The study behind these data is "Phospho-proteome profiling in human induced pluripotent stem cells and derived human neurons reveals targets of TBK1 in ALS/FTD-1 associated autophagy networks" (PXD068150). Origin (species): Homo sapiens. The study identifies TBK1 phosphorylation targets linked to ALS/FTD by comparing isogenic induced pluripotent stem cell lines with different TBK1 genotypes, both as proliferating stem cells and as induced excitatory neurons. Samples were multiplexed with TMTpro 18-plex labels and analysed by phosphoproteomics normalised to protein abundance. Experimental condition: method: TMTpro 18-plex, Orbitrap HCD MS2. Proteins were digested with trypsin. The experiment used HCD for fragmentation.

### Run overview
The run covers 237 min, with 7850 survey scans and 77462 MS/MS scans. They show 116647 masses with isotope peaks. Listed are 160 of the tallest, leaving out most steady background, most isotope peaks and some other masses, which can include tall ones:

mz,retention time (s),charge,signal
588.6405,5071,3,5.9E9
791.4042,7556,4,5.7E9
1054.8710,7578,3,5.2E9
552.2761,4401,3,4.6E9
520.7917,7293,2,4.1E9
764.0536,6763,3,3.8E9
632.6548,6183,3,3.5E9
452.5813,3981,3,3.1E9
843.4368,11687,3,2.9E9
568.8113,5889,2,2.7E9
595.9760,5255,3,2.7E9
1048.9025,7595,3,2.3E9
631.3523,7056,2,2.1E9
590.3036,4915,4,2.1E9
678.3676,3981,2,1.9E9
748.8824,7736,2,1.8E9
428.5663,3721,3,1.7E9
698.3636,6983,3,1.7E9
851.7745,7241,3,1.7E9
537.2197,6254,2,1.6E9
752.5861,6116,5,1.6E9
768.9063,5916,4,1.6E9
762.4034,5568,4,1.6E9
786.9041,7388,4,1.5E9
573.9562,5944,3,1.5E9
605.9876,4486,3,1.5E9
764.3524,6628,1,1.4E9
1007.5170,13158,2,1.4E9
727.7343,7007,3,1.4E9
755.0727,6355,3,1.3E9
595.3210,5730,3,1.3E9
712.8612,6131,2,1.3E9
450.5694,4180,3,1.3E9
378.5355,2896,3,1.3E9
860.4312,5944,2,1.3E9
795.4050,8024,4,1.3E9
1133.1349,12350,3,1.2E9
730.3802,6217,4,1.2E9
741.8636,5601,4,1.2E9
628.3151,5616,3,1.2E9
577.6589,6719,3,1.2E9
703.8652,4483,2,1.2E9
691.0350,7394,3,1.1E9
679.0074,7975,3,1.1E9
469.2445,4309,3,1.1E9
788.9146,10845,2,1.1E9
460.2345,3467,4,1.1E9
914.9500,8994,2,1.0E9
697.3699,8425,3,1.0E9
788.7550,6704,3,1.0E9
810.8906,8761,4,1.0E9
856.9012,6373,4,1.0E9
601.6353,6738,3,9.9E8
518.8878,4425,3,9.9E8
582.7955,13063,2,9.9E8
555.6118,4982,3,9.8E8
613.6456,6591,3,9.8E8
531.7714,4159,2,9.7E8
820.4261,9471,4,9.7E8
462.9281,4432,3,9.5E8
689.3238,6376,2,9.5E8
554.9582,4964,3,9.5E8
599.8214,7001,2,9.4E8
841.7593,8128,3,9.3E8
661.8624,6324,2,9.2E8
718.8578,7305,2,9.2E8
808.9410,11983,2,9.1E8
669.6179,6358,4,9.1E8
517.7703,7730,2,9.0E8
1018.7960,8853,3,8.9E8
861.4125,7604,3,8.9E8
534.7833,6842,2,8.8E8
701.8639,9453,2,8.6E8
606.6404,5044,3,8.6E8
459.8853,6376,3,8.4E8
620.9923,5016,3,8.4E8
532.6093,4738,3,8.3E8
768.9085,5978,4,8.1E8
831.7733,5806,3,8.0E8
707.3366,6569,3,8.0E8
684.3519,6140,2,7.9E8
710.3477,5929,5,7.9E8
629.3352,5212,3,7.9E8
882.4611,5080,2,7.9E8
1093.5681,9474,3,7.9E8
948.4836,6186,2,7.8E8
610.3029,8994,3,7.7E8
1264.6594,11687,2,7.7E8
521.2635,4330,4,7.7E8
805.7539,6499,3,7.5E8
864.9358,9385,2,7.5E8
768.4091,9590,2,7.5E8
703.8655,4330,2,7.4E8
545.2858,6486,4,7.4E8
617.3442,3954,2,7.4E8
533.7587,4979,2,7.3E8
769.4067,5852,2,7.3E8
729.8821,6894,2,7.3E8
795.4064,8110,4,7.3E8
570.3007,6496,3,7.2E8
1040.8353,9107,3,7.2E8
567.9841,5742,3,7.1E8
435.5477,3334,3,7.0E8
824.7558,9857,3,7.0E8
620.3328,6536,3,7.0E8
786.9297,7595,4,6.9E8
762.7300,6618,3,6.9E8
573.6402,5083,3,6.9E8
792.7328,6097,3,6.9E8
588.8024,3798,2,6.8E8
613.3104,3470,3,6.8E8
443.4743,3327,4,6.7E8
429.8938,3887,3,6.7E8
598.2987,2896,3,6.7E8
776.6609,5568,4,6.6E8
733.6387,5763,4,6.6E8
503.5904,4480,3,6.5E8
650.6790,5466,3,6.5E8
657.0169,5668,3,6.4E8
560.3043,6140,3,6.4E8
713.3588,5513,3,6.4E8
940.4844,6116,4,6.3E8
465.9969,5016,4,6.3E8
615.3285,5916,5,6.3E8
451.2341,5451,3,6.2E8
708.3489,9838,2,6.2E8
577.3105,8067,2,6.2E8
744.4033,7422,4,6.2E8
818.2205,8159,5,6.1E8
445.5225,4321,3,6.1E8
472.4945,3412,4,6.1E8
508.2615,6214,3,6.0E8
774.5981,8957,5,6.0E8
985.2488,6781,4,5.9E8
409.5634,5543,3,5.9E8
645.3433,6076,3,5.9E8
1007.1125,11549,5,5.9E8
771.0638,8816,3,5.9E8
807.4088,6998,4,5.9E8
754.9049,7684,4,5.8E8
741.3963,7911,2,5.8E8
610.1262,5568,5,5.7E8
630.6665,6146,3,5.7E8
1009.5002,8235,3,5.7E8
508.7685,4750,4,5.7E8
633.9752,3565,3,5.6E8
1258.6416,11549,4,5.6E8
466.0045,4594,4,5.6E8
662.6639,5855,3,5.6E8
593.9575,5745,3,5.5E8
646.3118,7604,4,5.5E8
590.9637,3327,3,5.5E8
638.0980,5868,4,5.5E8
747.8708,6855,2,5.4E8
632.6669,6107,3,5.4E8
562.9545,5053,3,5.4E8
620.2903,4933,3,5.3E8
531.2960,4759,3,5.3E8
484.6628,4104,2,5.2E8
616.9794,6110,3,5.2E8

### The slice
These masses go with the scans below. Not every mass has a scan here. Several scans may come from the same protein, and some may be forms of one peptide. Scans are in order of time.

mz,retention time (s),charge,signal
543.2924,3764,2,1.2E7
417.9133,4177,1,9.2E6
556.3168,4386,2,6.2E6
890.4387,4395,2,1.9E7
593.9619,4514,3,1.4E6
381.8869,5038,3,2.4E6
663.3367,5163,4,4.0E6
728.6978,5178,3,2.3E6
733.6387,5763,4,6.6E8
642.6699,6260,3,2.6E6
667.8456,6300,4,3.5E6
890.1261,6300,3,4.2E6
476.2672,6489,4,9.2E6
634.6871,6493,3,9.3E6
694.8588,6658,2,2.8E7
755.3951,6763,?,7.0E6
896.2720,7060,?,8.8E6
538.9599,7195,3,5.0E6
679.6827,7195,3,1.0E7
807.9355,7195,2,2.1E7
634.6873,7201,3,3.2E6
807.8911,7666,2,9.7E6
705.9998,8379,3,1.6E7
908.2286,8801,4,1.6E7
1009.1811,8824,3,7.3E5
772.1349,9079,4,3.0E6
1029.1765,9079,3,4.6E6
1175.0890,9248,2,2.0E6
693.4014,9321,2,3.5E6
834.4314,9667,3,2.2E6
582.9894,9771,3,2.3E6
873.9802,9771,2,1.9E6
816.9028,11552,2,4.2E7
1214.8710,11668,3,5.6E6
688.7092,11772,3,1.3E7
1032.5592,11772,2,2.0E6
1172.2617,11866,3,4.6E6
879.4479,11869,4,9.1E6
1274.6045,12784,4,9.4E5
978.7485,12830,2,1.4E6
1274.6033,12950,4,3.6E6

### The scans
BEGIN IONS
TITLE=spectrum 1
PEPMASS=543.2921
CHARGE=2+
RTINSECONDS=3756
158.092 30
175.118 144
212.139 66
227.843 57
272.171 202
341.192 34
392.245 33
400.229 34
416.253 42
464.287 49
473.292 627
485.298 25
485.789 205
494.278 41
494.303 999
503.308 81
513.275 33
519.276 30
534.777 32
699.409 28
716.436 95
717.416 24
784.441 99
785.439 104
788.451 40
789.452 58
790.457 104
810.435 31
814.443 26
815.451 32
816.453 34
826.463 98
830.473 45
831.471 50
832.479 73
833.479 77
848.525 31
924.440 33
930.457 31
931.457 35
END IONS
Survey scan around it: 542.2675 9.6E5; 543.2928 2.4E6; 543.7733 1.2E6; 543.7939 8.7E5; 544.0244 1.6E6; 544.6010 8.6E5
Candidates, best first: no peptide assigned

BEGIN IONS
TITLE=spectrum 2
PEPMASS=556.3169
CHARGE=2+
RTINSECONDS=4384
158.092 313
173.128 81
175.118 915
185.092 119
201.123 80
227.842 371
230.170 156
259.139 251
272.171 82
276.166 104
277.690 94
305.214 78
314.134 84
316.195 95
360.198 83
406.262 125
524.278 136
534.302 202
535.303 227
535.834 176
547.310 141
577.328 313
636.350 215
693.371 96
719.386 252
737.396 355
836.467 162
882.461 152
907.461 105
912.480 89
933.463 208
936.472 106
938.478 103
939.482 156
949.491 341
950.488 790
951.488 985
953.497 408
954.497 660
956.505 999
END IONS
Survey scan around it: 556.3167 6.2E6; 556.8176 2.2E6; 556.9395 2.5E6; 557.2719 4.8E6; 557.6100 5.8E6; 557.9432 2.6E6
Candidates, best first: {"(+304.21)-TETTVTR": "99%"}
Fragment assignments:
y1-17	158.092
y1	175.118
y2-17	259.139
y2	276.166
cleaved tag	305.214
b1	406.262
b2	535.303
prec-18^2	547.310
y5	577.328
b3	636.350
b4-18	719.386
b4	737.396
b5	836.467

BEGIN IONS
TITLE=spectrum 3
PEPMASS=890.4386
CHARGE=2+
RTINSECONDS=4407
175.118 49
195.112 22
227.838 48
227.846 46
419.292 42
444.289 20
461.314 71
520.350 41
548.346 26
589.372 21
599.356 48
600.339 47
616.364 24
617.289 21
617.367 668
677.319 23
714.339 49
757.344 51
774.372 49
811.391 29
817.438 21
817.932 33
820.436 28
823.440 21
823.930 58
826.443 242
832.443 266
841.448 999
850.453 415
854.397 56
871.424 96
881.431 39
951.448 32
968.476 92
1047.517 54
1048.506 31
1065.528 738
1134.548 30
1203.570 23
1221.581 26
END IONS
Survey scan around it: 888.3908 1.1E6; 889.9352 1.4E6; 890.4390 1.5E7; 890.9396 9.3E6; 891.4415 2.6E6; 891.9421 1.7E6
Candidates, best first: {"(+304.21)-RSS(+79.97)PPPPPSGSSSR": "99%"}
Fragment assignments:
y1	175.118
internal PP	195.112
b1	461.314
a2	520.350
b2	548.346
b3-98	617.367
y7	677.319
y8-17	757.344
y8	774.372
prec-98^2	841.448
y9-17	854.397
y9	871.424
prec-18^2	881.431
y10-17	951.448
y10	968.476
y11-18	1047.517
y11-17	1048.506
y11	1065.528
y12-98	1134.548
y13-98	1221.581

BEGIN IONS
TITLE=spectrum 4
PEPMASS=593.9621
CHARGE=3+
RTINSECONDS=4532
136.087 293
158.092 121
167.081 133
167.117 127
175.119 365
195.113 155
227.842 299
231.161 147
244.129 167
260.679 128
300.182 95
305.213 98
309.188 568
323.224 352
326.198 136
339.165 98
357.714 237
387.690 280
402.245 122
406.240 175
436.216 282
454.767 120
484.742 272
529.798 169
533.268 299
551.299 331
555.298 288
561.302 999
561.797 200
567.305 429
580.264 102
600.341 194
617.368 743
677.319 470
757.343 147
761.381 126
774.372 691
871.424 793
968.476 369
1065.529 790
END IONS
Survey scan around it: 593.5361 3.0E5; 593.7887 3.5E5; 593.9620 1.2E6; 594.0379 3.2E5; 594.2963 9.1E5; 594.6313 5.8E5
The same neutral mass as scan 3, at another charge, but 2 min later. Recurring here: that scan's y1, y7, y8, y9, y10 and y11.
Candidates, best first: {"(+304.21)-RSS(+79.97)PPPPPSGSSSR": "95%", "(+304.21)-RS(+79.97)SPPPPPSGSSSR": "5%"}
Fragment assignments for the first candidate:
y1-17	158.092
internal PP-28	167.117
y1	175.119
internal PP	195.113
b1^2	231.161
cleaved tag	305.213
b3-98^2	309.188
y7^2	339.165
b4-98^2	357.714
y8^2	387.690
b5-98^2	406.240
y4	436.216
b6-98^2	454.767
y10^2	484.742
y11^2	533.268
prec-98^3	561.302
y6	580.264
b3-98	617.368
y7	677.319
y8-17	757.343
y8	774.372
y9	871.424
y10	968.476
y11	1065.529

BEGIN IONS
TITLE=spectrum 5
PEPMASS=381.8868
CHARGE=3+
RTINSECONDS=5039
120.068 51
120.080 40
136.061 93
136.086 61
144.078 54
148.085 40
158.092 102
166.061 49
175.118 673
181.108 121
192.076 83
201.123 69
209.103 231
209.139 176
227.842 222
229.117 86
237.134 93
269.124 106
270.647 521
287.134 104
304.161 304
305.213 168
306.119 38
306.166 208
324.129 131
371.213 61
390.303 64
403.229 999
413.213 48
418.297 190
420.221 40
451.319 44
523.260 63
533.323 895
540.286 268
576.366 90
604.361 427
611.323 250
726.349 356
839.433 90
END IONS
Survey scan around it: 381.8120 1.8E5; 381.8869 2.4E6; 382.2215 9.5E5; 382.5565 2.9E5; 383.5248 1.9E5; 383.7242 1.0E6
Candidates, best first: {"(+304.21)-LDAHVER": "99%"}
Fragment assignments:
y1-17	158.092
y1	175.118
internal AH-28	181.108
internal VE-28	201.123
internal AH	209.103
internal HV-28	209.139
internal VE	229.117
internal HV	237.134
y4^2	270.647
y2-17	287.134
y2	304.161
cleaved tag	305.213
y5^2	306.166
internal DAH	324.129
b4^2	371.213
a1	390.303
y3	403.229
b1	418.297
y4-17	523.260
b2	533.323
y4	540.286
a3	576.366
b3	604.361
y5	611.323
y6	726.349

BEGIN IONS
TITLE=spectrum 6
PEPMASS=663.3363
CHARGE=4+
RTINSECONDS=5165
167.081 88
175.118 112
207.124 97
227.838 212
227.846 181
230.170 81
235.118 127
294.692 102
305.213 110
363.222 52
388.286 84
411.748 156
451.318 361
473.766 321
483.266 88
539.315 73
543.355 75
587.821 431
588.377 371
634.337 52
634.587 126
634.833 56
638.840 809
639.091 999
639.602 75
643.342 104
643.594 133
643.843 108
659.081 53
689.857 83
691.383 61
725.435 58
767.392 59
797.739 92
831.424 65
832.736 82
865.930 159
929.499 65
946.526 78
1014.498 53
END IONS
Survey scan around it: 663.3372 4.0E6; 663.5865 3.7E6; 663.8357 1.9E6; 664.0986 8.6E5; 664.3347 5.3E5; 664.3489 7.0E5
Candidates, best first: {"(+304.21)-VRPSSDLN(+0.98)NS(+79.97)TGQSPHHK(+304.21)": "85%"}
Fragment assignments:
internal PH-28	207.124
internal PH	235.118
y2^2	294.692
cleaved tag	305.213
y3^2	363.222
y4^2	411.748
y1	451.318
b6^2	473.766
b2-17	543.355
b8^2	587.821
y2	588.377
prec-98^4	638.840
prec-98^4 13C	639.091
prec-17^4	659.081
y10-98^2	689.857
y3	725.435
b14-98^2	865.930
b6-17	929.499
b6	946.526

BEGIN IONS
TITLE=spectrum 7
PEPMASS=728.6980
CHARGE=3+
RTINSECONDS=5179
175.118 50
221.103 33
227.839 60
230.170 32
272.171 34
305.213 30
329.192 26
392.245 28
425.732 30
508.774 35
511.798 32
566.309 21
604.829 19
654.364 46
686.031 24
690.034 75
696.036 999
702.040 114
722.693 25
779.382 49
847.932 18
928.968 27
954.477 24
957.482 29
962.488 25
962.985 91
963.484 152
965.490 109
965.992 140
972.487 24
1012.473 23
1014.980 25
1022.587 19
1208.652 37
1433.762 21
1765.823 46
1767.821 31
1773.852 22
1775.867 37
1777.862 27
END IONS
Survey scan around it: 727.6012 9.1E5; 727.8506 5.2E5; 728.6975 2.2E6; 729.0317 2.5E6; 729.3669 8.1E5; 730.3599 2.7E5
Candidates, best first: {"(+304.21)-SSSSGS(+79.97)VGESSSK(+304.21)GPR": "75%", "(+304.21)-SSSS(+79.97)GSVGESSSK(+304.21)GPR": "20%"}
Fragment assignments for the first candidate:
y1	175.118
y2	272.171
cleaved tag	305.213
y3	329.192
b1	392.245
y7^2	511.798
b3	566.309
y9^2	604.829
y10^2	654.364
prec-98^3	696.036
prec-18^3	722.693
b6-98	779.382
y15-98^2	847.932
y7	1022.587
y9	1208.652
y12-98	1433.762

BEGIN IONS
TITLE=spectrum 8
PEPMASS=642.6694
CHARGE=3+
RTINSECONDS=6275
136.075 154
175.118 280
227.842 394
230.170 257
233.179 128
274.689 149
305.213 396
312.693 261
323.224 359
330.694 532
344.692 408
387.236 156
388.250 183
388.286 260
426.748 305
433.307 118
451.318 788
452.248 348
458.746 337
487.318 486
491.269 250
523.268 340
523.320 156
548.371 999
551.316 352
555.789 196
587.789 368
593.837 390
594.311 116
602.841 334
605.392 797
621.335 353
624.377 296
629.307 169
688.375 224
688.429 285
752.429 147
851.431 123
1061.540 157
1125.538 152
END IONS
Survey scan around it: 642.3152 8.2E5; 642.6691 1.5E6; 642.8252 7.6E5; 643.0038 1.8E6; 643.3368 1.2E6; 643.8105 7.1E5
Candidates, best first: {"(+304.21)-M(+15.99)VHIDEEM(+15.99)GPK(+304.21)": "99%"}
Fragment assignments:
y2^2	274.689
cleaved tag	305.213
b3^2	344.692
y1-18	433.307
y1	451.318
b1	452.248
b5^2	458.746
b2-64	487.318
b6^2	523.268
a2	523.320
y2	548.371
b2	551.316
b7^2	587.789
y3	605.392
prec-64^3	621.335
b3-64	624.377
b3	688.375
y4-64	688.429
y4	752.429
y7-64	1061.540
y7	1125.538

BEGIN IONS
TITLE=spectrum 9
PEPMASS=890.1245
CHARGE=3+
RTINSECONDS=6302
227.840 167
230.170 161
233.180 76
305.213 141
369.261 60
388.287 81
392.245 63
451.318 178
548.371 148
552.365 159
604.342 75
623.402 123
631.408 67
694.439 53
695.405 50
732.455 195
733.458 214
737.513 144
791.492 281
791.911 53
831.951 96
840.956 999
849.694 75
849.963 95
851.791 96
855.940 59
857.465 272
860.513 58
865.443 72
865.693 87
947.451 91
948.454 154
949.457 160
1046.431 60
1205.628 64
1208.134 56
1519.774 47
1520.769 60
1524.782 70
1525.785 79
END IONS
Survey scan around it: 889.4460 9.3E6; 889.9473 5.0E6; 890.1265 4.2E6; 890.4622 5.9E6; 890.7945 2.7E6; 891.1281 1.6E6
Candidates, best first: {"(+304.21)-K(+304.21)PEEDSSSNQS(+79.97)PAATK(+304.21)": "99%"}
Fragment assignments:
cleaved tag	305.213
b1^2	369.261
y1	451.318
y2	552.365
b5^2	604.342
y3	623.402
y4	694.439
b1	737.513
y5	791.492
b9^2	791.911
b10^2	855.940
prec-98^3	857.465
y6-98	860.513

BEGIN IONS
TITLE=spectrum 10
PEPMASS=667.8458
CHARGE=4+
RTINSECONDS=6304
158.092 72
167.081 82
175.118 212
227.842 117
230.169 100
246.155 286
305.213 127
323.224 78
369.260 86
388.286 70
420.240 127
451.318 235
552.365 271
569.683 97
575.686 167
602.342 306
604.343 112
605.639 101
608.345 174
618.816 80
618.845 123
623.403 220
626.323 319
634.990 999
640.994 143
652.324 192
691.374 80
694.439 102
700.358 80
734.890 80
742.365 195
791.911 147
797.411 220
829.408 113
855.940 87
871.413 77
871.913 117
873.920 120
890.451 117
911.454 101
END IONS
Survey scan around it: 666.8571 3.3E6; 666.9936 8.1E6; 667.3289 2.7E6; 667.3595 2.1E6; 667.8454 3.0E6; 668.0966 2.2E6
Same neutral mass as scan 9, at another charge and at about the same time. Shared peaks include scan 9's b1^2, b5^2, b9^2, b10^2, y1, y2, y3 and y4.
Candidates, best first: {"(+304.21)-K(+304.21)PEEDSSSNQS(+79.97)PAATK(+304.21)": "99%"}
Fragment assignments:
cleaved tag	305.213
b1^2	369.260
y1	451.318
y2	552.365
b5^2	604.343
y3	623.403
b7^2	691.374
y4	694.439
b8^2	734.890
b9^2	791.911
b10^2	855.940
b11-98^2	890.451

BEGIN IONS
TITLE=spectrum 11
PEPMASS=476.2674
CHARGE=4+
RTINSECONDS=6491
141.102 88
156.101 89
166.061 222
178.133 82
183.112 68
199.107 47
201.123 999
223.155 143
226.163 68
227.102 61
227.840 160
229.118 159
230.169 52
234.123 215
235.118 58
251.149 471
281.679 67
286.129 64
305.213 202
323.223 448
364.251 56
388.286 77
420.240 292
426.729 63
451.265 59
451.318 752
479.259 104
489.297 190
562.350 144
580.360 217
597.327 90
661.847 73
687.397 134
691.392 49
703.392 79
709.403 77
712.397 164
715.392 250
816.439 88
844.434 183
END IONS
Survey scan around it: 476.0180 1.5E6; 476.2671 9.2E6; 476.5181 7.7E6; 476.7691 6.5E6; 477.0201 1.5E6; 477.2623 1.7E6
Candidates, best first: {"(+304.21)-DLLHPSPEEEK(+304.21)": "90%"}
Fragment assignments:
y1^2	226.163
y2-18^2	281.679
cleaved tag	305.213
b1	420.240
y1	451.318
y2-18	562.350
y2	580.360
b8^2	597.327
b9^2	661.847
y3-18	691.392
y3	709.403

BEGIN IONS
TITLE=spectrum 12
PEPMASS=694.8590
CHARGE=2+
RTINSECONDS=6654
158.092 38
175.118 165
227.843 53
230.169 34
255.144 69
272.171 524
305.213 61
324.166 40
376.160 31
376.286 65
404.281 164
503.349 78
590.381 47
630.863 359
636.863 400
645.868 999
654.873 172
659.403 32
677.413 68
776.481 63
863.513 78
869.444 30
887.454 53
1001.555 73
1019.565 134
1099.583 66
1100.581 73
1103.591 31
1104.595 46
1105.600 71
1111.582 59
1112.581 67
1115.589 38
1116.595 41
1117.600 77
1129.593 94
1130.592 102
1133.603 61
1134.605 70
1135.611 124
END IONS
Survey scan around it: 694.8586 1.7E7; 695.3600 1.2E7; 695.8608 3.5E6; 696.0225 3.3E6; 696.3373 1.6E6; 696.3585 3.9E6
Candidates, best first: {"(+304.21)-VVSSVSSS(+79.97)PR": "95%"}
Fragment assignments:
y1-17	158.092
y1	175.118
y2-17	255.144
y2	272.171
cleaved tag	305.213
a1	376.286
b1	404.281
b2	503.349
b3	590.381
prec-98^2	645.868
b4-18	659.403
b4	677.413
b5	776.481
b6	863.513
y9-98	887.454
b8-98	1019.565

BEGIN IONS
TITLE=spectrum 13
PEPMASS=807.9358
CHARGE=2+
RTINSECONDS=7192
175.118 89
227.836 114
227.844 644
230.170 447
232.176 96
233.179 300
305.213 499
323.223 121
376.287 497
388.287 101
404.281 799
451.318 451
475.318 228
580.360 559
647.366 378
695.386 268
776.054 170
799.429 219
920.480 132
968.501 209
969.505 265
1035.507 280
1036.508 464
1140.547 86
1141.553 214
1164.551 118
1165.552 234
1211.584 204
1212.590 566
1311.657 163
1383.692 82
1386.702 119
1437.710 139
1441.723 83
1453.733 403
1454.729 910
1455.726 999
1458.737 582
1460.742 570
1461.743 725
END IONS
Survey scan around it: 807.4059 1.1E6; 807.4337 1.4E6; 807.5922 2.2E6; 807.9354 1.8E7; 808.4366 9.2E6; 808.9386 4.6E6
Candidates, best first: {"(+304.21)-VAGDC(+57.02)LDEK(+304.21)": "99%"}
Fragment assignments:
cleaved tag	305.213
a1	376.287
b1	404.281
y1	451.318
b2	475.318
y2	580.360
b4	647.366
y3	695.386
b6	920.480
y5	968.501
b7	1035.507
y7	1140.547
b8	1164.551
y8	1211.584

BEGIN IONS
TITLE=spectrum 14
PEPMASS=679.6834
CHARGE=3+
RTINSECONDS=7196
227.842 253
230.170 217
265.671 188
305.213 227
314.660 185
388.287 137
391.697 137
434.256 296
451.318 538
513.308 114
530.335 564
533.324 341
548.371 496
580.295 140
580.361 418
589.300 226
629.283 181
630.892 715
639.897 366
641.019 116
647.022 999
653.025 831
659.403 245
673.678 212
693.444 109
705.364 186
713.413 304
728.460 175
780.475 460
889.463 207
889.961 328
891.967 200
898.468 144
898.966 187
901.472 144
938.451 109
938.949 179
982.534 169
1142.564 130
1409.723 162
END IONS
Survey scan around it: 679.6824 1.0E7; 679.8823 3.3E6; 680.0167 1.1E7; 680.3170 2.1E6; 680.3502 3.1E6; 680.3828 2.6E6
Candidates, best first: {"(+304.21)-RS(+79.97)PGLC(+57.02)SDSLEK(+304.21)": "99%"}
Fragment assignments:
b2-98^2	265.671
cleaved tag	305.213
b2^2	314.660
b4^2	391.697
y1	451.318
b2-98	530.335
b8-98^2	580.295
y2	580.361
b8^2	629.283
prec-98^3	647.022
prec-18^3	673.678
y3	693.444
y10^2	705.364
y4	780.475
y6	982.534
y7	1142.564
y10	1409.723

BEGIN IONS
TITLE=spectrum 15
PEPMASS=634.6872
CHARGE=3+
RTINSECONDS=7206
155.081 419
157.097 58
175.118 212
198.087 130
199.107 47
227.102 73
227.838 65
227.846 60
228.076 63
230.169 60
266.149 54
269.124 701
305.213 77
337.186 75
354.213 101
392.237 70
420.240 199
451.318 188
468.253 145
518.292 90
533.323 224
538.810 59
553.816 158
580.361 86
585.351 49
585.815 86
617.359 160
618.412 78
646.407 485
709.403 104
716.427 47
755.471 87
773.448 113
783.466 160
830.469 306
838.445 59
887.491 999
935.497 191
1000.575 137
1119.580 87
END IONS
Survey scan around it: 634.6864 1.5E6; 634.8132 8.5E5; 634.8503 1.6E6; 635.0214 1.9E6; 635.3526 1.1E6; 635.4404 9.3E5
The same neutral mass as scan 11, at another charge, but 12 min later. Shared peaks include scan 11's b1, y1, y2 and y3.
Candidates, best first: {"(+304.21)-DLLHPSPEEEK(+304.21)": "99%"}
Fragment assignments:
cleaved tag	305.213
b4^2	392.237
b1	420.240
y1	451.318
y5^2	468.253
b2	533.323
y2	580.361
a3	618.412
b3	646.407
y3	709.403
a4	755.471
b4	783.466
y4	838.445
y5	935.497
y7	1119.580

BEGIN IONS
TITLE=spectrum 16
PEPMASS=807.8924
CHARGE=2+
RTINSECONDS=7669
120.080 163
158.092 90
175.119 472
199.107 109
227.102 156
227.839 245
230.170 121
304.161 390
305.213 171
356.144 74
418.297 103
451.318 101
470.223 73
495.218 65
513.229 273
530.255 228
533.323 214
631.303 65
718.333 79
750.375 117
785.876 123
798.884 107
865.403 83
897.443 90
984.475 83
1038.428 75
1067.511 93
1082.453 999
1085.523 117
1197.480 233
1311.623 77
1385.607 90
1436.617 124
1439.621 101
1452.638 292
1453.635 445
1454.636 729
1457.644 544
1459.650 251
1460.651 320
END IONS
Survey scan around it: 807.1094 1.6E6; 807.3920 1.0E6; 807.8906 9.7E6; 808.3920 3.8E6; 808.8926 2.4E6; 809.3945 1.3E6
Candidates, best first: {"(+304.21)-LDGC(+57.02)FSTPEER": "99%"}
Fragment assignments:
imm(F)	120.080
y1-17	158.092
y1	175.119
internal TP	199.107
internal PE	227.102
y2	304.161
cleaved tag	305.213
internal PEE	356.144
b1	418.297
y4	530.255
b2	533.323
y5	631.303
y6	718.333
b4	750.375
prec-18^2	798.884
y7	865.403
b5	897.443
b6	984.475
b7-18	1067.511
y9	1082.453
b7	1085.523
y10	1197.480
b9	1311.623

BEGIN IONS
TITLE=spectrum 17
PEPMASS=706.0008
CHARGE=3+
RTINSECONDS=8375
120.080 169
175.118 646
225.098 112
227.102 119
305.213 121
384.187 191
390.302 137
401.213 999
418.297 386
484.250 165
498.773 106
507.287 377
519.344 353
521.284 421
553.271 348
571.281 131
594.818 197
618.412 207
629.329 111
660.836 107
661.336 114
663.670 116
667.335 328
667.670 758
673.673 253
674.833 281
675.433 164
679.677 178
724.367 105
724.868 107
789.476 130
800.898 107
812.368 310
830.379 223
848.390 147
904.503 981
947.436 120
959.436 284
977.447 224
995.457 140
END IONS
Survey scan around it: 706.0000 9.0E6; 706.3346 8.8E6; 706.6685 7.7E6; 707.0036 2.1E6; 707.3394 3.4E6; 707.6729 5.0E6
Candidates, best first: {"(+304.21)-ITVGNDHFC(+57.02)VST(+79.97)PER": "95%"}
Fragment assignments:
imm(F)	120.080
y1	175.118
internal PE	227.102
cleaved tag	305.213
y3-17	384.187
a1	390.302
y3	401.213
b1	418.297
y4-98	484.250
b2	519.344
b7^2	521.284
y5-98	571.281
b8^2	594.818
b3	618.412
b9^2	674.833
b4	675.433
b10^2	724.367
b10^2 13C	724.868
b5	789.476
y7-98	830.379
b6	904.503
y8-98	977.447

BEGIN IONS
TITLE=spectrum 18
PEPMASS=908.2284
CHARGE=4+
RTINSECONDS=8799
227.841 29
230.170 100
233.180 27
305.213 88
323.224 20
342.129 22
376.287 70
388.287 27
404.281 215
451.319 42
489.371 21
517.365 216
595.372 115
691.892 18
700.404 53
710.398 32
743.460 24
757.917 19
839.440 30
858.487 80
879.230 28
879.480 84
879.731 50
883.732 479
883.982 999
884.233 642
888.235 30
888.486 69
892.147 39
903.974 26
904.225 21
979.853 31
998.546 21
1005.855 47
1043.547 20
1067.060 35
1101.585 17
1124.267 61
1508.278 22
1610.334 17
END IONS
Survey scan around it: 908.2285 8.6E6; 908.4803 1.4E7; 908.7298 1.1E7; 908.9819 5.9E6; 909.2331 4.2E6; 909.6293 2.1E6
Candidates, best first: {"(+304.21)-VIPEDAS(+79.97)ESEEK(+304.21)LDQK(+304.21)EDGSK(+304.21)": "65%", "(+304.21)-VIPEDASES(+79.97)EEK(+304.21)LDQK(+304.21)EDGSK(+304.21)": "35%"}
Fragment assignments for the first candidate:
cleaved tag	305.213
internal PED	342.129
a1	376.287
b1	404.281
y1	451.319
a2	489.371
b2	517.365
y3	595.372
y7-17^2	691.892
y7^2	700.404
y4	710.398
b4	743.460
y8^2	757.917
y5	839.440
b5	858.487
prec-98^4	883.732
prec-98^4 13C	883.982
prec-98^4 13C2	884.233
prec-17^4	903.974
prec-17^4 13C	904.225
b7-98	998.546
b14-98^2	1067.060
y19-98^2	1508.278

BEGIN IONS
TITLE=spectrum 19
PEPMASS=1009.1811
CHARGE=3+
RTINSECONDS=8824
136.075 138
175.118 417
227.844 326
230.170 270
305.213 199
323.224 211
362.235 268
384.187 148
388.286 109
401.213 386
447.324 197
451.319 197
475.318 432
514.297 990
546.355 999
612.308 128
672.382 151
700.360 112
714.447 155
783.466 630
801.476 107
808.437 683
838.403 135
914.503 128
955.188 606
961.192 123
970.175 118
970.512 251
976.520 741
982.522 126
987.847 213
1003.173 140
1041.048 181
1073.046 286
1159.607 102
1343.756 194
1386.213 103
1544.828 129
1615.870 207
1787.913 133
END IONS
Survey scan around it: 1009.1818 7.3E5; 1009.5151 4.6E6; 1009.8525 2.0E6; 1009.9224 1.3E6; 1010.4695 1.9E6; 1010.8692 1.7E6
Candidates, best first: {"(+304.21)-GIAPAS(+79.97)PM(+15.99)LGN(+0.98)ASNPNK(+304.21)ADIPER": "90%"}
Fragment assignments:
y1	175.118
cleaved tag	305.213
b1	362.235
y3-17	384.187
y3	401.213
a2	447.324
b2	475.318
y4	514.297
b3	546.355
y9^2	672.382
y6	700.360
b5	714.447
b6-98	783.466
y12^2	808.437
prec-98^3	976.520
prec-64^3	987.847
prec-18^3	1003.173
y17-64^2	1041.048
y17^2	1073.046
y9	1343.756
y11	1544.828
y12	1615.870
y14	1787.913

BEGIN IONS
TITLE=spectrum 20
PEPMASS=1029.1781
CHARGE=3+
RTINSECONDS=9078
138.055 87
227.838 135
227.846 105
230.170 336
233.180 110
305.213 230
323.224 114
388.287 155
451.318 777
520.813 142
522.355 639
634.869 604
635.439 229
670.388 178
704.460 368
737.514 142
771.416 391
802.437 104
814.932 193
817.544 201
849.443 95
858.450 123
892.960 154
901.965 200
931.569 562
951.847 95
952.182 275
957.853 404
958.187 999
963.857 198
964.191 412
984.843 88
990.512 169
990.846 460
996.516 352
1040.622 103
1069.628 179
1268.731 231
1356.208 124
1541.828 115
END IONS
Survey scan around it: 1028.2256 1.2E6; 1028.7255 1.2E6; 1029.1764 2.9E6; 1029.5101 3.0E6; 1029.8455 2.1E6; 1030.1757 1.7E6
Candidates, best first: {"(+304.21)-K(+304.21)SSELDASDSSSSS(+79.97)NLS(+79.97)LAK(+304.21)": "40%", "(+304.21)-K(+304.21)SSELDASDSSSS(+79.97)SNLS(+79.97)LAK(+304.21)": "25%", "(+304.21)-K(+304.21)SSELDASDSSS(+79.97)SSNLS(+79.97)LAK(+304.21)": "20%", "(+304.21)-K(+304.21)SSELDASDSS(+79.97)SSSNLS(+79.97)LAK(+304.21)": "10%"}
Fragment assignments for the first candidate:
cleaved tag	305.213
y1	451.318
b4^2	520.813
y2	522.355
b6^2	634.869
y3	635.439
b7^2	670.388
y4-98	704.460
b1	737.514
b9^2	771.416
y4	802.437
b10^2	814.932
y5-98	817.544
b11-18^2	849.443
b11^2	858.450
b12-18^2	892.960
b12^2	901.965
prec-98^3	996.516
b4	1040.622
b6	1268.731
b9	1541.828

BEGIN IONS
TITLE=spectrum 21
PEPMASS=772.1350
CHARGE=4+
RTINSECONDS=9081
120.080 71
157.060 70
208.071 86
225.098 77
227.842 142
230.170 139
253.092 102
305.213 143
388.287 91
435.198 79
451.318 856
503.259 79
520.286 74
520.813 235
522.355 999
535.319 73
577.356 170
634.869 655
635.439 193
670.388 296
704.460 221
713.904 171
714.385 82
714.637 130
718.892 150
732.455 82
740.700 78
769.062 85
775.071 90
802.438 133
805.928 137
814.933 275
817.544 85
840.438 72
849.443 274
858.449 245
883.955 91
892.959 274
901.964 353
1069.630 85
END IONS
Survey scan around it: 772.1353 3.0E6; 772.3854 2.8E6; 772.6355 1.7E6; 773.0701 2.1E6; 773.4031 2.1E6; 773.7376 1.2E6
Candidates, best first: {"(+304.21)-K(+304.21)SSELDASDS(+79.97)SSSSNLS(+79.97)LAK(+304.21)": "25%", "(+304.21)-K(+304.21)SSELDASDSS(+79.97)SSSNLS(+79.97)LAK(+304.21)": "25%", "(+304.21)-K(+304.21)SSELDASDSSSSS(+79.97)NLS(+79.97)LAK(+304.21)": "20%", "(+304.21)-K(+304.21)SSELDASDSSS(+79.97)SSNLS(+79.97)LAK(+304.21)": "20%"}
Fragment assignments for the first candidate:
cleaved tag	305.213
y1	451.318
b4^2	520.813
y2	522.355
b5^2	577.356
b6^2	634.869
y3	635.439
b7^2	670.388
y4-98	704.460
b8^2	713.904
y4	802.438
b10-98^2	805.928
y5-98	817.544
b11-98^2	849.443
b12-98^2	892.959

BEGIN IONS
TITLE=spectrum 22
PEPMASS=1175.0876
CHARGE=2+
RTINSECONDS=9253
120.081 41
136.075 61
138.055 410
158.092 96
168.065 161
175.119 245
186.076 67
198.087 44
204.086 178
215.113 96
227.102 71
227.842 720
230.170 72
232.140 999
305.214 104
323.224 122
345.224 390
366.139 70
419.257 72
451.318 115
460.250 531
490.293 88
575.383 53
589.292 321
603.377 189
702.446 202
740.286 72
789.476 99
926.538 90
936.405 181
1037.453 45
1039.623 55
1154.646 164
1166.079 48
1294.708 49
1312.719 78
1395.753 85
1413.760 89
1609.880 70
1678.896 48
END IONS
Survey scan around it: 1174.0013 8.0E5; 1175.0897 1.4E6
Candidates, best first: {"(+304.21)-NALVSHLDGTTPVC(+47.98)EDIGR": "90%"}
Fragment assignments:
y1-17	158.092
y1	175.119
y2-17	215.113
y2	232.140
cleaved tag	305.214
y3	345.224
b1	419.257
y4	460.250
b2	490.293
a3	575.383
y5	589.292
b3	603.377
b4	702.446
y6	740.286
b5	789.476
b6	926.538
y8	936.405
y9	1037.453
b7	1039.623
b8	1154.646
prec-18^2	1166.079
b10-18	1294.708
b10	1312.719
b11-18	1395.753
b11	1413.760
b13	1609.880

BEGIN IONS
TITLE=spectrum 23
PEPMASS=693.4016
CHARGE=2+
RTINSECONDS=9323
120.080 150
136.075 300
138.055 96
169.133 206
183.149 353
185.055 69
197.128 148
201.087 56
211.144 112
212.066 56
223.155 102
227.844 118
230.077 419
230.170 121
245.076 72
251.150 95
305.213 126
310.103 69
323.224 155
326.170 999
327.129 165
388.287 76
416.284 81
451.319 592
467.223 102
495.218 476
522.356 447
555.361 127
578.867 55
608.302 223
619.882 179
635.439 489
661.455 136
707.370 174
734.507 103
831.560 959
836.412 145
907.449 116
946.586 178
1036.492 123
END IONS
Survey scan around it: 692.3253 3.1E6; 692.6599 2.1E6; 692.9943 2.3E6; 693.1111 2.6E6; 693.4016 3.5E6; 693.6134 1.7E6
Candidates, best first: {"DNPLDPVLAK(+304.21)": "99%"}
Fragment assignments:
internal PV-28	169.133
internal PL-28	183.149
internal PV	197.128
internal PL	211.144
b2-18	212.066
b2	230.077
cleaved tag	305.213
b3-17	310.103
internal PLD	326.170
b3	327.129
y5^2	416.284
y1	451.319
y2	522.356
y8^2	578.867
y3	635.439
y4	734.507
y5	831.560
y6	946.586

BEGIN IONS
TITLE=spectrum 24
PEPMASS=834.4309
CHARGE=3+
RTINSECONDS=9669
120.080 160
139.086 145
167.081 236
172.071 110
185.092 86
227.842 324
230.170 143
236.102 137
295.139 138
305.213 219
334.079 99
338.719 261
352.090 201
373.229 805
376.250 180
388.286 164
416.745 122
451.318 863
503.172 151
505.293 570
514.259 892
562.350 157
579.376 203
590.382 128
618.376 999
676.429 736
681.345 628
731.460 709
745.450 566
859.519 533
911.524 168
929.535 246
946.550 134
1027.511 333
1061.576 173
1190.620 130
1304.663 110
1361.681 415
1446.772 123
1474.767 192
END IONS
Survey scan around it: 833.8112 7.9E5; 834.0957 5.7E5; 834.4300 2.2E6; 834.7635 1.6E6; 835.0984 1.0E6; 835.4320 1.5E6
Candidates, best first: {"(+304.21)-AELLQSDENGIPSS(+79.97)PQK(+304.21)": "98%"}
Fragment assignments:
internal PS-18	167.081
internal NG	172.071
internal PS	185.092
cleaved tag	305.213
internal PSS(+79.97)-18	334.079
y3^2	338.719
internal PSS(+79.97)	352.090
y4-98^2	373.229
b1	376.250
y5-98^2	416.745
y1	451.318
b2	505.293
y6^2	514.259
y2-17	562.350
y2	579.376
a3	590.382
b3	618.376
y3	676.429
b4	731.460
y4-98	745.450
b5	859.519
b6	946.550
y6	1027.511
b7	1061.576
b8	1190.620
b9	1304.663
b10	1361.681
a11	1446.772
b11	1474.767

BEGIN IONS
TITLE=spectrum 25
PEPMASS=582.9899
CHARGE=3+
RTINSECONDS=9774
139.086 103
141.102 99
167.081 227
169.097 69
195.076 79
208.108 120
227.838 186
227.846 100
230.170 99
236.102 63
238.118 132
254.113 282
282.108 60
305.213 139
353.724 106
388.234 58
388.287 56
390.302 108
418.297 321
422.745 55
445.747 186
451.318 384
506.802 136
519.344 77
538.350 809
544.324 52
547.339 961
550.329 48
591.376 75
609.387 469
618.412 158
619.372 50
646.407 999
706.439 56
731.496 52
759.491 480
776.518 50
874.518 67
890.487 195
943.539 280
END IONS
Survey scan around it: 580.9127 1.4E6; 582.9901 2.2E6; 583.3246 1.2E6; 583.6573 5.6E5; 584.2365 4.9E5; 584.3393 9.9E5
Candidates, best first: {"(+304.21)-IEVLDS(+79.97)PASK(+304.21)": "99%"}
Fragment assignments:
internal PA-28	141.102
internal PA	169.097
cleaved tag	305.213
y4^2	353.724
y5-98^2	388.234
a1	390.302
b1	418.297
y6-98^2	445.747
y1	451.318
a2	519.344
y2	538.350
b2	547.339
prec-98^3	550.329
y3-18	591.376
y3	609.387
a3	618.412
b3	646.407
y4	706.439
a4	731.496
b4	759.491
b5	874.518
y6-98	890.487
b6-98	943.539

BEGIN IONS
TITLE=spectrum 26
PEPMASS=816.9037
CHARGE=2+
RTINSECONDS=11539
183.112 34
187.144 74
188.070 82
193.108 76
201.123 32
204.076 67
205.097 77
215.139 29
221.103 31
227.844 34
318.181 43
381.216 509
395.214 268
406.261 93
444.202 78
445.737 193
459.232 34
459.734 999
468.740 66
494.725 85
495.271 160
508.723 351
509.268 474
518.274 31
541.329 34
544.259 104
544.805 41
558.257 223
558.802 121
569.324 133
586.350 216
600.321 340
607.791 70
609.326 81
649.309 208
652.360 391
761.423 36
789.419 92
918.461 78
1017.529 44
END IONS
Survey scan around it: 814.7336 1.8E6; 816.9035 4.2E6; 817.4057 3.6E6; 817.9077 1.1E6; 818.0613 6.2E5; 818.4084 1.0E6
Candidates, best first: {"(+304.21)-TYT(+79.97)HEVVTLW": "99%"}
Fragment assignments:
internal VT-18	183.112
internal TL-28	187.144
internal VT	201.123
y1	205.097
internal TL	215.139
y2	318.181
b1	406.261
b5-98^2	459.734
b5^2	508.723
b6-98^2	509.268
a2	541.329
b6^2	558.257
b7-98^2	558.802
b2	569.324
b7^2	607.791
b8-98^2	609.326
b8-18^2	649.309
b3-98	652.360
b4-98	789.419
b5-98	918.461
b6-98	1017.529

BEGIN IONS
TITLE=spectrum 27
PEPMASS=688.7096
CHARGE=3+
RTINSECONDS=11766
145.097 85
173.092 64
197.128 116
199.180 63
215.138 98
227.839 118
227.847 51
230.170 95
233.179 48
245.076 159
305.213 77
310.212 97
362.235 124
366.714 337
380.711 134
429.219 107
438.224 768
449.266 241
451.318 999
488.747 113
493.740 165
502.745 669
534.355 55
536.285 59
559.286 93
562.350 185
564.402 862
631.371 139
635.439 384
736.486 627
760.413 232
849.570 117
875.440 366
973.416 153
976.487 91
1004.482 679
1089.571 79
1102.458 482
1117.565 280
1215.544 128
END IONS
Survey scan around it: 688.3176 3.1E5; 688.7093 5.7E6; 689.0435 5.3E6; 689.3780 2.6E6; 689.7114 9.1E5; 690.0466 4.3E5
Candidates, best first: {"(+304.21)-GSIS(+79.97)EDELITAIK(+304.21)": "99%"}
Fragment assignments:
internal TA-28	145.097
internal TA	173.092
internal IT-18	197.128
internal IT	215.138
internal ED	245.076
cleaved tag	305.213
b1	362.235
b2	449.266
y1	451.318
a3	534.355
b3	562.350
y2	564.402
b4-98	631.371
y3	635.439
y4	736.486
b5-98	760.413
y5	849.570
b6-98	875.440
b6	973.416
b7-98	1004.482
b7	1102.458
b8-98	1117.565
b8	1215.544

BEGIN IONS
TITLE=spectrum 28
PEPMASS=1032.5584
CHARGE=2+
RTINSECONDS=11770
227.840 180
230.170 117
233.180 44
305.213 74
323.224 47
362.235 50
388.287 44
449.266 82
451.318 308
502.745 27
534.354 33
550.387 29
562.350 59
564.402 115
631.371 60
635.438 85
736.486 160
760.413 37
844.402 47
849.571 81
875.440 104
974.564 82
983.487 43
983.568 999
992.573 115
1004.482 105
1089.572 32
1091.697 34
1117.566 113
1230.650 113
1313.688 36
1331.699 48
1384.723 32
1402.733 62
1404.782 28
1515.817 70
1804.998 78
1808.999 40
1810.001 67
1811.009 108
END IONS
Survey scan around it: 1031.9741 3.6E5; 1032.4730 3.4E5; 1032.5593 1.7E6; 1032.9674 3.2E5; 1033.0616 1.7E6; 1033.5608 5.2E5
Same neutral mass as scan 27, at another charge and at about the same time. Shared peaks include that scan's b1, b2, b3, y1, y2, y3, y4 and y5.
Candidates, best first: {"(+304.21)-GSIS(+79.97)EDELITAIK(+304.21)": "99%"}
Fragment assignments:
cleaved tag	305.213
b1	362.235
b2	449.266
y1	451.318
a3	534.354
b3	562.350
y2	564.402
b4-98	631.371
y3	635.438
y4	736.486
b5-98	760.413
y5	849.571
b6-98	875.440
prec-98^2	983.568
b7-98	1004.482
y7	1091.697
b8-98	1117.566
b9-98	1230.650
b10-98	1331.699
b11-98	1402.733
y10-98	1404.782
b12-98	1515.817

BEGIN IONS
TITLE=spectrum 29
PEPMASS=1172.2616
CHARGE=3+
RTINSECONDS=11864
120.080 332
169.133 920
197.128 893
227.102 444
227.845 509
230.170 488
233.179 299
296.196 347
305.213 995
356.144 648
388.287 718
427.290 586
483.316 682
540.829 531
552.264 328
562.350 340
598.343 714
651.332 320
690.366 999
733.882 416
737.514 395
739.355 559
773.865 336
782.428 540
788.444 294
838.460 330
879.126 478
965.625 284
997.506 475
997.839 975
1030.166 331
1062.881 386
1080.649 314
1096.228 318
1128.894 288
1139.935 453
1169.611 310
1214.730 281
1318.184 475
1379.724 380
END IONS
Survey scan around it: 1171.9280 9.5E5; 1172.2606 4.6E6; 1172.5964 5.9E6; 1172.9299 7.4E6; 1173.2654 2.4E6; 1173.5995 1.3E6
Candidates, best first: {"(+304.21)-K(+304.21)LDDDS(+79.97)DSPSFFEEK(+304.21)PEEPVVL": "90%"}
Fragment assignments:
imm(F)	120.080
internal PVV	296.196
cleaved tag	305.213
internal PEE	356.144
y4	427.290
b3^2	483.316
b4^2	540.829
internal PEEPV	552.264
b5^2	598.343
internal PEEPVV	651.332
b7-98^2	690.366
b8-98^2	733.882
b1	737.514
b7^2	739.355
b8-18^2	773.865
y7	782.428
internal EEK(+304.21)P	788.444
internal FEEK(+304.21)	838.460
b3	965.625
b4	1080.649
y8	1214.730
b15-98^2	1318.184
b7-98	1379.724

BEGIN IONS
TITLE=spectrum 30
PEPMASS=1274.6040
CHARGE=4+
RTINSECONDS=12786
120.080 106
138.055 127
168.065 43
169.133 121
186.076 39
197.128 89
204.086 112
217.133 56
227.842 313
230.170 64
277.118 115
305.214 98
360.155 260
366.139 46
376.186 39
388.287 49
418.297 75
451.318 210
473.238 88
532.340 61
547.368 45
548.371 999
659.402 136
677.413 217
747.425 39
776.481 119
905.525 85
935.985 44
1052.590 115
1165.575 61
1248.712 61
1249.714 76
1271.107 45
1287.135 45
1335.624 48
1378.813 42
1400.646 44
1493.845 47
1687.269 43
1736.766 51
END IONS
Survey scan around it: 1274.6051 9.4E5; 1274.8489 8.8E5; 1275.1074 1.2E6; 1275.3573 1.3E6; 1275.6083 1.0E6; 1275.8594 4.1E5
Candidates, best first: {"(+304.21)-LNLGK(+304.21)EDDSSSDSFENLEEESNESGS(+79.97)PFDPVFEVEPK(+304.21)": "35%", "(+304.21)-LNLGK(+304.21)EDDSSSDSFENLEEESNES(+79.97)GSPFDPVFEVEPK(+304.21)": "10%", "(+304.21)-LNLGK(+304.21)EDDSSSDSFENLEEES(+79.97)NESGSPFDPVFEVEPK(+304.21)": "10%", "(+304.21)-LNLGK(+304.21)EDDSSSDS(+79.97)FENLEEESNESGSPFDPVFEVEPK(+304.21)": "10%"}
Fragment assignments for the first candidate:
imm(F)	120.080
internal PV-28	169.133
internal PV	197.128
internal FE	277.118
cleaved tag	305.214
internal PFD	360.155
internal VFE	376.186
b1	418.297
y1	451.318
internal PVFE	473.238
b2	532.340
y2	548.371
y3-18	659.402
y3	677.413
b8^2	747.425
y4	776.481
y5	905.525
y6	1052.590
y8	1248.712
y8 13C	1249.714
b7	1378.813
b8	1493.845

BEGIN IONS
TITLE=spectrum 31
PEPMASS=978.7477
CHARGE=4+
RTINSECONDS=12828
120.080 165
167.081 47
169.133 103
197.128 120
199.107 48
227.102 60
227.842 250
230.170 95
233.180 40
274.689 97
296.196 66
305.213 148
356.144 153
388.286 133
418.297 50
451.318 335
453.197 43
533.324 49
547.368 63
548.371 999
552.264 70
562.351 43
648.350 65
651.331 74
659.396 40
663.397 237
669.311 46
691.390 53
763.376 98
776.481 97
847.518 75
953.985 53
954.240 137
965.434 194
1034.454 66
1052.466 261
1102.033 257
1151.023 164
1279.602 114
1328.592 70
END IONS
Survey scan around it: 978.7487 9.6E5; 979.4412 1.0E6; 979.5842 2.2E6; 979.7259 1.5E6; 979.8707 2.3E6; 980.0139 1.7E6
Candidates, best first: {"(+304.21)-LDDDSDSPS(+79.97)FFEEK(+304.21)PEEPVVLALDPK(+304.21) selected as M+1": "85%", "(+304.21)-LDDDSDS(+79.97)PSFFEEK(+304.21)PEEPVVLALDPK(+304.21) selected as M+1": "15%"}
Fragment assignments for the first candidate:
imm(F)	120.080
internal PV-28	169.133
internal PV	197.128
internal PE-28	199.107
internal PE	227.102
y2^2	274.689
internal PVV	296.196
cleaved tag	305.213
internal PEE	356.144
b1	418.297
y1	451.318
internal PEEP	453.197
b2	533.324
y2	548.371
internal PEEPV	552.264
internal EK(+304.21)	562.351
b3	648.350
internal PEEPVV	651.331
y3	663.397
internal EEK(+304.21)	691.390
b4	763.376
y4	776.481
y5	847.518
b6	965.434
b7-18	1034.454
b7	1052.466
b14-98^2	1102.033
b14^2	1151.023
b17-98^2	1279.602
b17^2	1328.592

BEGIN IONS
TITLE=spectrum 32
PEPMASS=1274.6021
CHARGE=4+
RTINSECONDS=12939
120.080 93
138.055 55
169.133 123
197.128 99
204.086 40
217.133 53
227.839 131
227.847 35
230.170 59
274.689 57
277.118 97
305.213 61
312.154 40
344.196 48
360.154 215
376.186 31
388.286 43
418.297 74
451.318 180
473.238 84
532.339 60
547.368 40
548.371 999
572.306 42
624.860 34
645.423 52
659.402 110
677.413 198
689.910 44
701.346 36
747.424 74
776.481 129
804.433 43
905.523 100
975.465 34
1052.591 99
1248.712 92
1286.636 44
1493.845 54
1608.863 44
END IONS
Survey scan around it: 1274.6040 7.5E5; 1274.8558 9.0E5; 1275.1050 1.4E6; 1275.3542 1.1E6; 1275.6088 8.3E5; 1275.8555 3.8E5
Candidates, best first: {"(+304.21)-LNLGK(+304.21)EDDSSSDSFENLEEESNESGS(+79.97)PFDPVFEVEPK(+304.21)": "25%", "(+304.21)-LNLGK(+304.21)EDDSS(+79.97)SDSFENLEEESNESGSPFDPVFEVEPK(+304.21)": "20%", "(+304.21)-LNLGK(+304.21)EDDSSS(+79.97)DSFENLEEESNESGSPFDPVFEVEPK(+304.21)": "15%", "(+304.21)-LNLGK(+304.21)EDDS(+79.97)SSDSFENLEEESNESGSPFDPVFEVEPK(+304.21)": "15%"}
Fragment assignments for the first candidate:
imm(F)	120.080
internal PV-28	169.133
internal PV	197.128
y2^2	274.689
internal FE	277.118
cleaved tag	305.213
internal DPV	312.154
internal PVF	344.196
internal PFD	360.154
internal VFE	376.186
b1	418.297
y1	451.318
internal PVFE	473.238
b2	532.339
y2	548.371
internal PVFEV	572.306
y8^2	624.860
b3	645.423
y3-18	659.402
y3	677.413
b7^2	689.910
internal PVFEVE	701.346
b8^2	747.424
y4	776.481
y11^2	804.433
y5	905.523
y6	1052.591
y8	1248.712
b18-17^2	1286.636
b8	1493.845

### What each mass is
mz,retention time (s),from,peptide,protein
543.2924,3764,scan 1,unknown,-
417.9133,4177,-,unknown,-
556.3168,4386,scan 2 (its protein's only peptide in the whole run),(+304.21)-TETTVTR,HAX1 (rests on one peptide)
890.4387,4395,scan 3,(+304.21)-RSS(+79.97)PPPPPSGSSSR,ZNF318
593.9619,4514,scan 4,(+304.21)-RSS(+79.97)PPPPPSGSSSR (site uncertain),ZNF318
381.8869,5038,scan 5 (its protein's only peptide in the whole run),(+304.21)-LDAHVER,PEX1 (rests on one peptide)
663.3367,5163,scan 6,(+304.21)-VRPSSDLN(+0.98)NS(+79.97)TGQSPHHK(+304.21),MARK3
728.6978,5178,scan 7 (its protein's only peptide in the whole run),(+304.21)-SSSSGS(+79.97)VGESSSK(+304.21)GPR (site uncertain),"KRT10 (or a close relative), a contaminant (rests on one peptide)"
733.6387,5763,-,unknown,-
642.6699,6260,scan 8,(+304.21)-M(+15.99)VHIDEEM(+15.99)GPK(+304.21),ADNP
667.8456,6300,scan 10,(+304.21)-K(+304.21)PEEDSSSNQS(+79.97)PAATK(+304.21),RTN1
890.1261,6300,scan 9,(+304.21)-K(+304.21)PEEDSSSNQS(+79.97)PAATK(+304.21),RTN1
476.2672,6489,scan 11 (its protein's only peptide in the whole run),(+304.21)-DLLHPSPEEEK(+304.21),RPS27 (rests on one peptide)
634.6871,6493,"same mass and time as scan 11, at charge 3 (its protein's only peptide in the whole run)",(+304.21)-DLLHPSPEEEK(+304.21),RPS27 (rests on one peptide)
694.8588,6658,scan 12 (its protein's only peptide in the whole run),(+304.21)-VVSSVSSS(+79.97)PR,KDM5A (rests on one peptide)
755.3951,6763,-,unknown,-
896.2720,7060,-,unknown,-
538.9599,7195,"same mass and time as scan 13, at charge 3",(+304.21)-VAGDC(+57.02)LDEK(+304.21),LRRC59
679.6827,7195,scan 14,(+304.21)-RS(+79.97)PGLC(+57.02)SDSLEK(+304.21),ZNF318
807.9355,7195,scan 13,(+304.21)-VAGDC(+57.02)LDEK(+304.21),LRRC59
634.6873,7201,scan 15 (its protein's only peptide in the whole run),(+304.21)-DLLHPSPEEEK(+304.21),RPS27 (rests on one peptide)
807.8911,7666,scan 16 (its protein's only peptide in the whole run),(+304.21)-LDGC(+57.02)FSTPEER,NAGA (rests on one peptide)
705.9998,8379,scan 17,(+304.21)-ITVGNDHFC(+57.02)VST(+79.97)PER,ZNF318
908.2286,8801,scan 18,(+304.21)-VIPEDAS(+79.97)ESEEK(+304.21)LDQK(+304.21)EDGSK(+304.21) (site uncertain),ADNP
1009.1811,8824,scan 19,(+304.21)-GIAPAS(+79.97)PM(+15.99)LGN(+0.98)ASNPNK(+304.21)ADIPER,MARK3
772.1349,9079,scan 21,(+304.21)-K(+304.21)SSELDASDS(+79.97)SSSSNLS(+79.97)LAK(+304.21) (site uncertain),MARK3
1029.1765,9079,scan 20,(+304.21)-K(+304.21)SSELDASDSSSSS(+79.97)NLS(+79.97)LAK(+304.21) (site uncertain),MARK3
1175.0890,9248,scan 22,(+304.21)-NALVSHLDGTTPVC(+47.98)EDIGR,UQCRC1
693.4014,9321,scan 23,DNPLDPVLAK(+304.21),LRRC59
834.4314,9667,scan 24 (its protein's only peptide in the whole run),(+304.21)-AELLQSDENGIPSS(+79.97)PQK(+304.21),SLC29A2 (rests on one peptide)
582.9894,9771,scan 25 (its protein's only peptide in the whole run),(+304.21)-IEVLDS(+79.97)PASK(+304.21),NOPCHAP1 (rests on one peptide)
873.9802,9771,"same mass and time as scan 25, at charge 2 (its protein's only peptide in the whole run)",(+304.21)-IEVLDS(+79.97)PASK(+304.21),NOPCHAP1 (rests on one peptide)
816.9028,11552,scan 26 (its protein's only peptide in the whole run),(+304.21)-TYT(+79.97)HEVVTLW,CDK2 (or a close relative) (rests on one peptide)
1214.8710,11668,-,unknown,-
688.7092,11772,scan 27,(+304.21)-GSIS(+79.97)EDELITAIK(+304.21),RTN1
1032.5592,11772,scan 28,(+304.21)-GSIS(+79.97)EDELITAIK(+304.21),RTN1
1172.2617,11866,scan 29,(+304.21)-K(+304.21)LDDDS(+79.97)DSPSFFEEK(+304.21)PEEPVVL,ADNP
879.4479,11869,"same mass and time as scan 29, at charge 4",(+304.21)-K(+304.21)LDDDS(+79.97)DSPSFFEEK(+304.21)PEEPVVL,ADNP
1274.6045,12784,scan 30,(+304.21)-LNLGK(+304.21)EDDSSSDSFENLEEESNESGS(+79.97)PFDPVFEVEPK(+304.21) (only a guess),"ADNP, if the peptide is right"
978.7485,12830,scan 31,(+304.21)-LDDDSDSPS(+79.97)FFEEK(+304.21)PEEPVVLALDPK(+304.21) selected as M+1 (site uncertain),ADNP
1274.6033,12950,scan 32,(+304.21)-LNLGK(+304.21)EDDSSSDSFENLEEESNESGS(+79.97)PFDPVFEVEPK(+304.21) (only a guess),"ADNP, if the peptide is right"

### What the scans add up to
- Scans 3, 4, 14 and 17: 3 peptides of Zinc finger protein 318 (ZNF318, Q5VUA4). These scans cover residues 38-51, 135-146 and 150-164 of its 2279 residues.
- Scans 6, 19, 20 and 21: 3 peptides of MAP/microtubule affinity-regulating kinase 3 (MARK3, P27448). These scans cover residues 367-404 and 464-486 of its 753 residues.
- Scans 8, 18, 29 and 31: 4 peptides of Activity-dependent neuroprotector homeobox protein (ADNP, Q9H2P0). These scans cover residues 533-543, 731-757 and 915-935 of its 1102 residues. Scans 30 and 32 may belong here too.
- Scans 9, 10, 27 and 28: 2 peptides of Reticulon-1 (RTN1, Q16799). These scans cover residues 349-361 and 553-568 of its 776 residues.
- Scans 13 and 23: 2 peptides of Leucine-rich repeat-containing protein 59 (LRRC59, Q96AG4). These scans cover residues 117-135 of its 307 residues.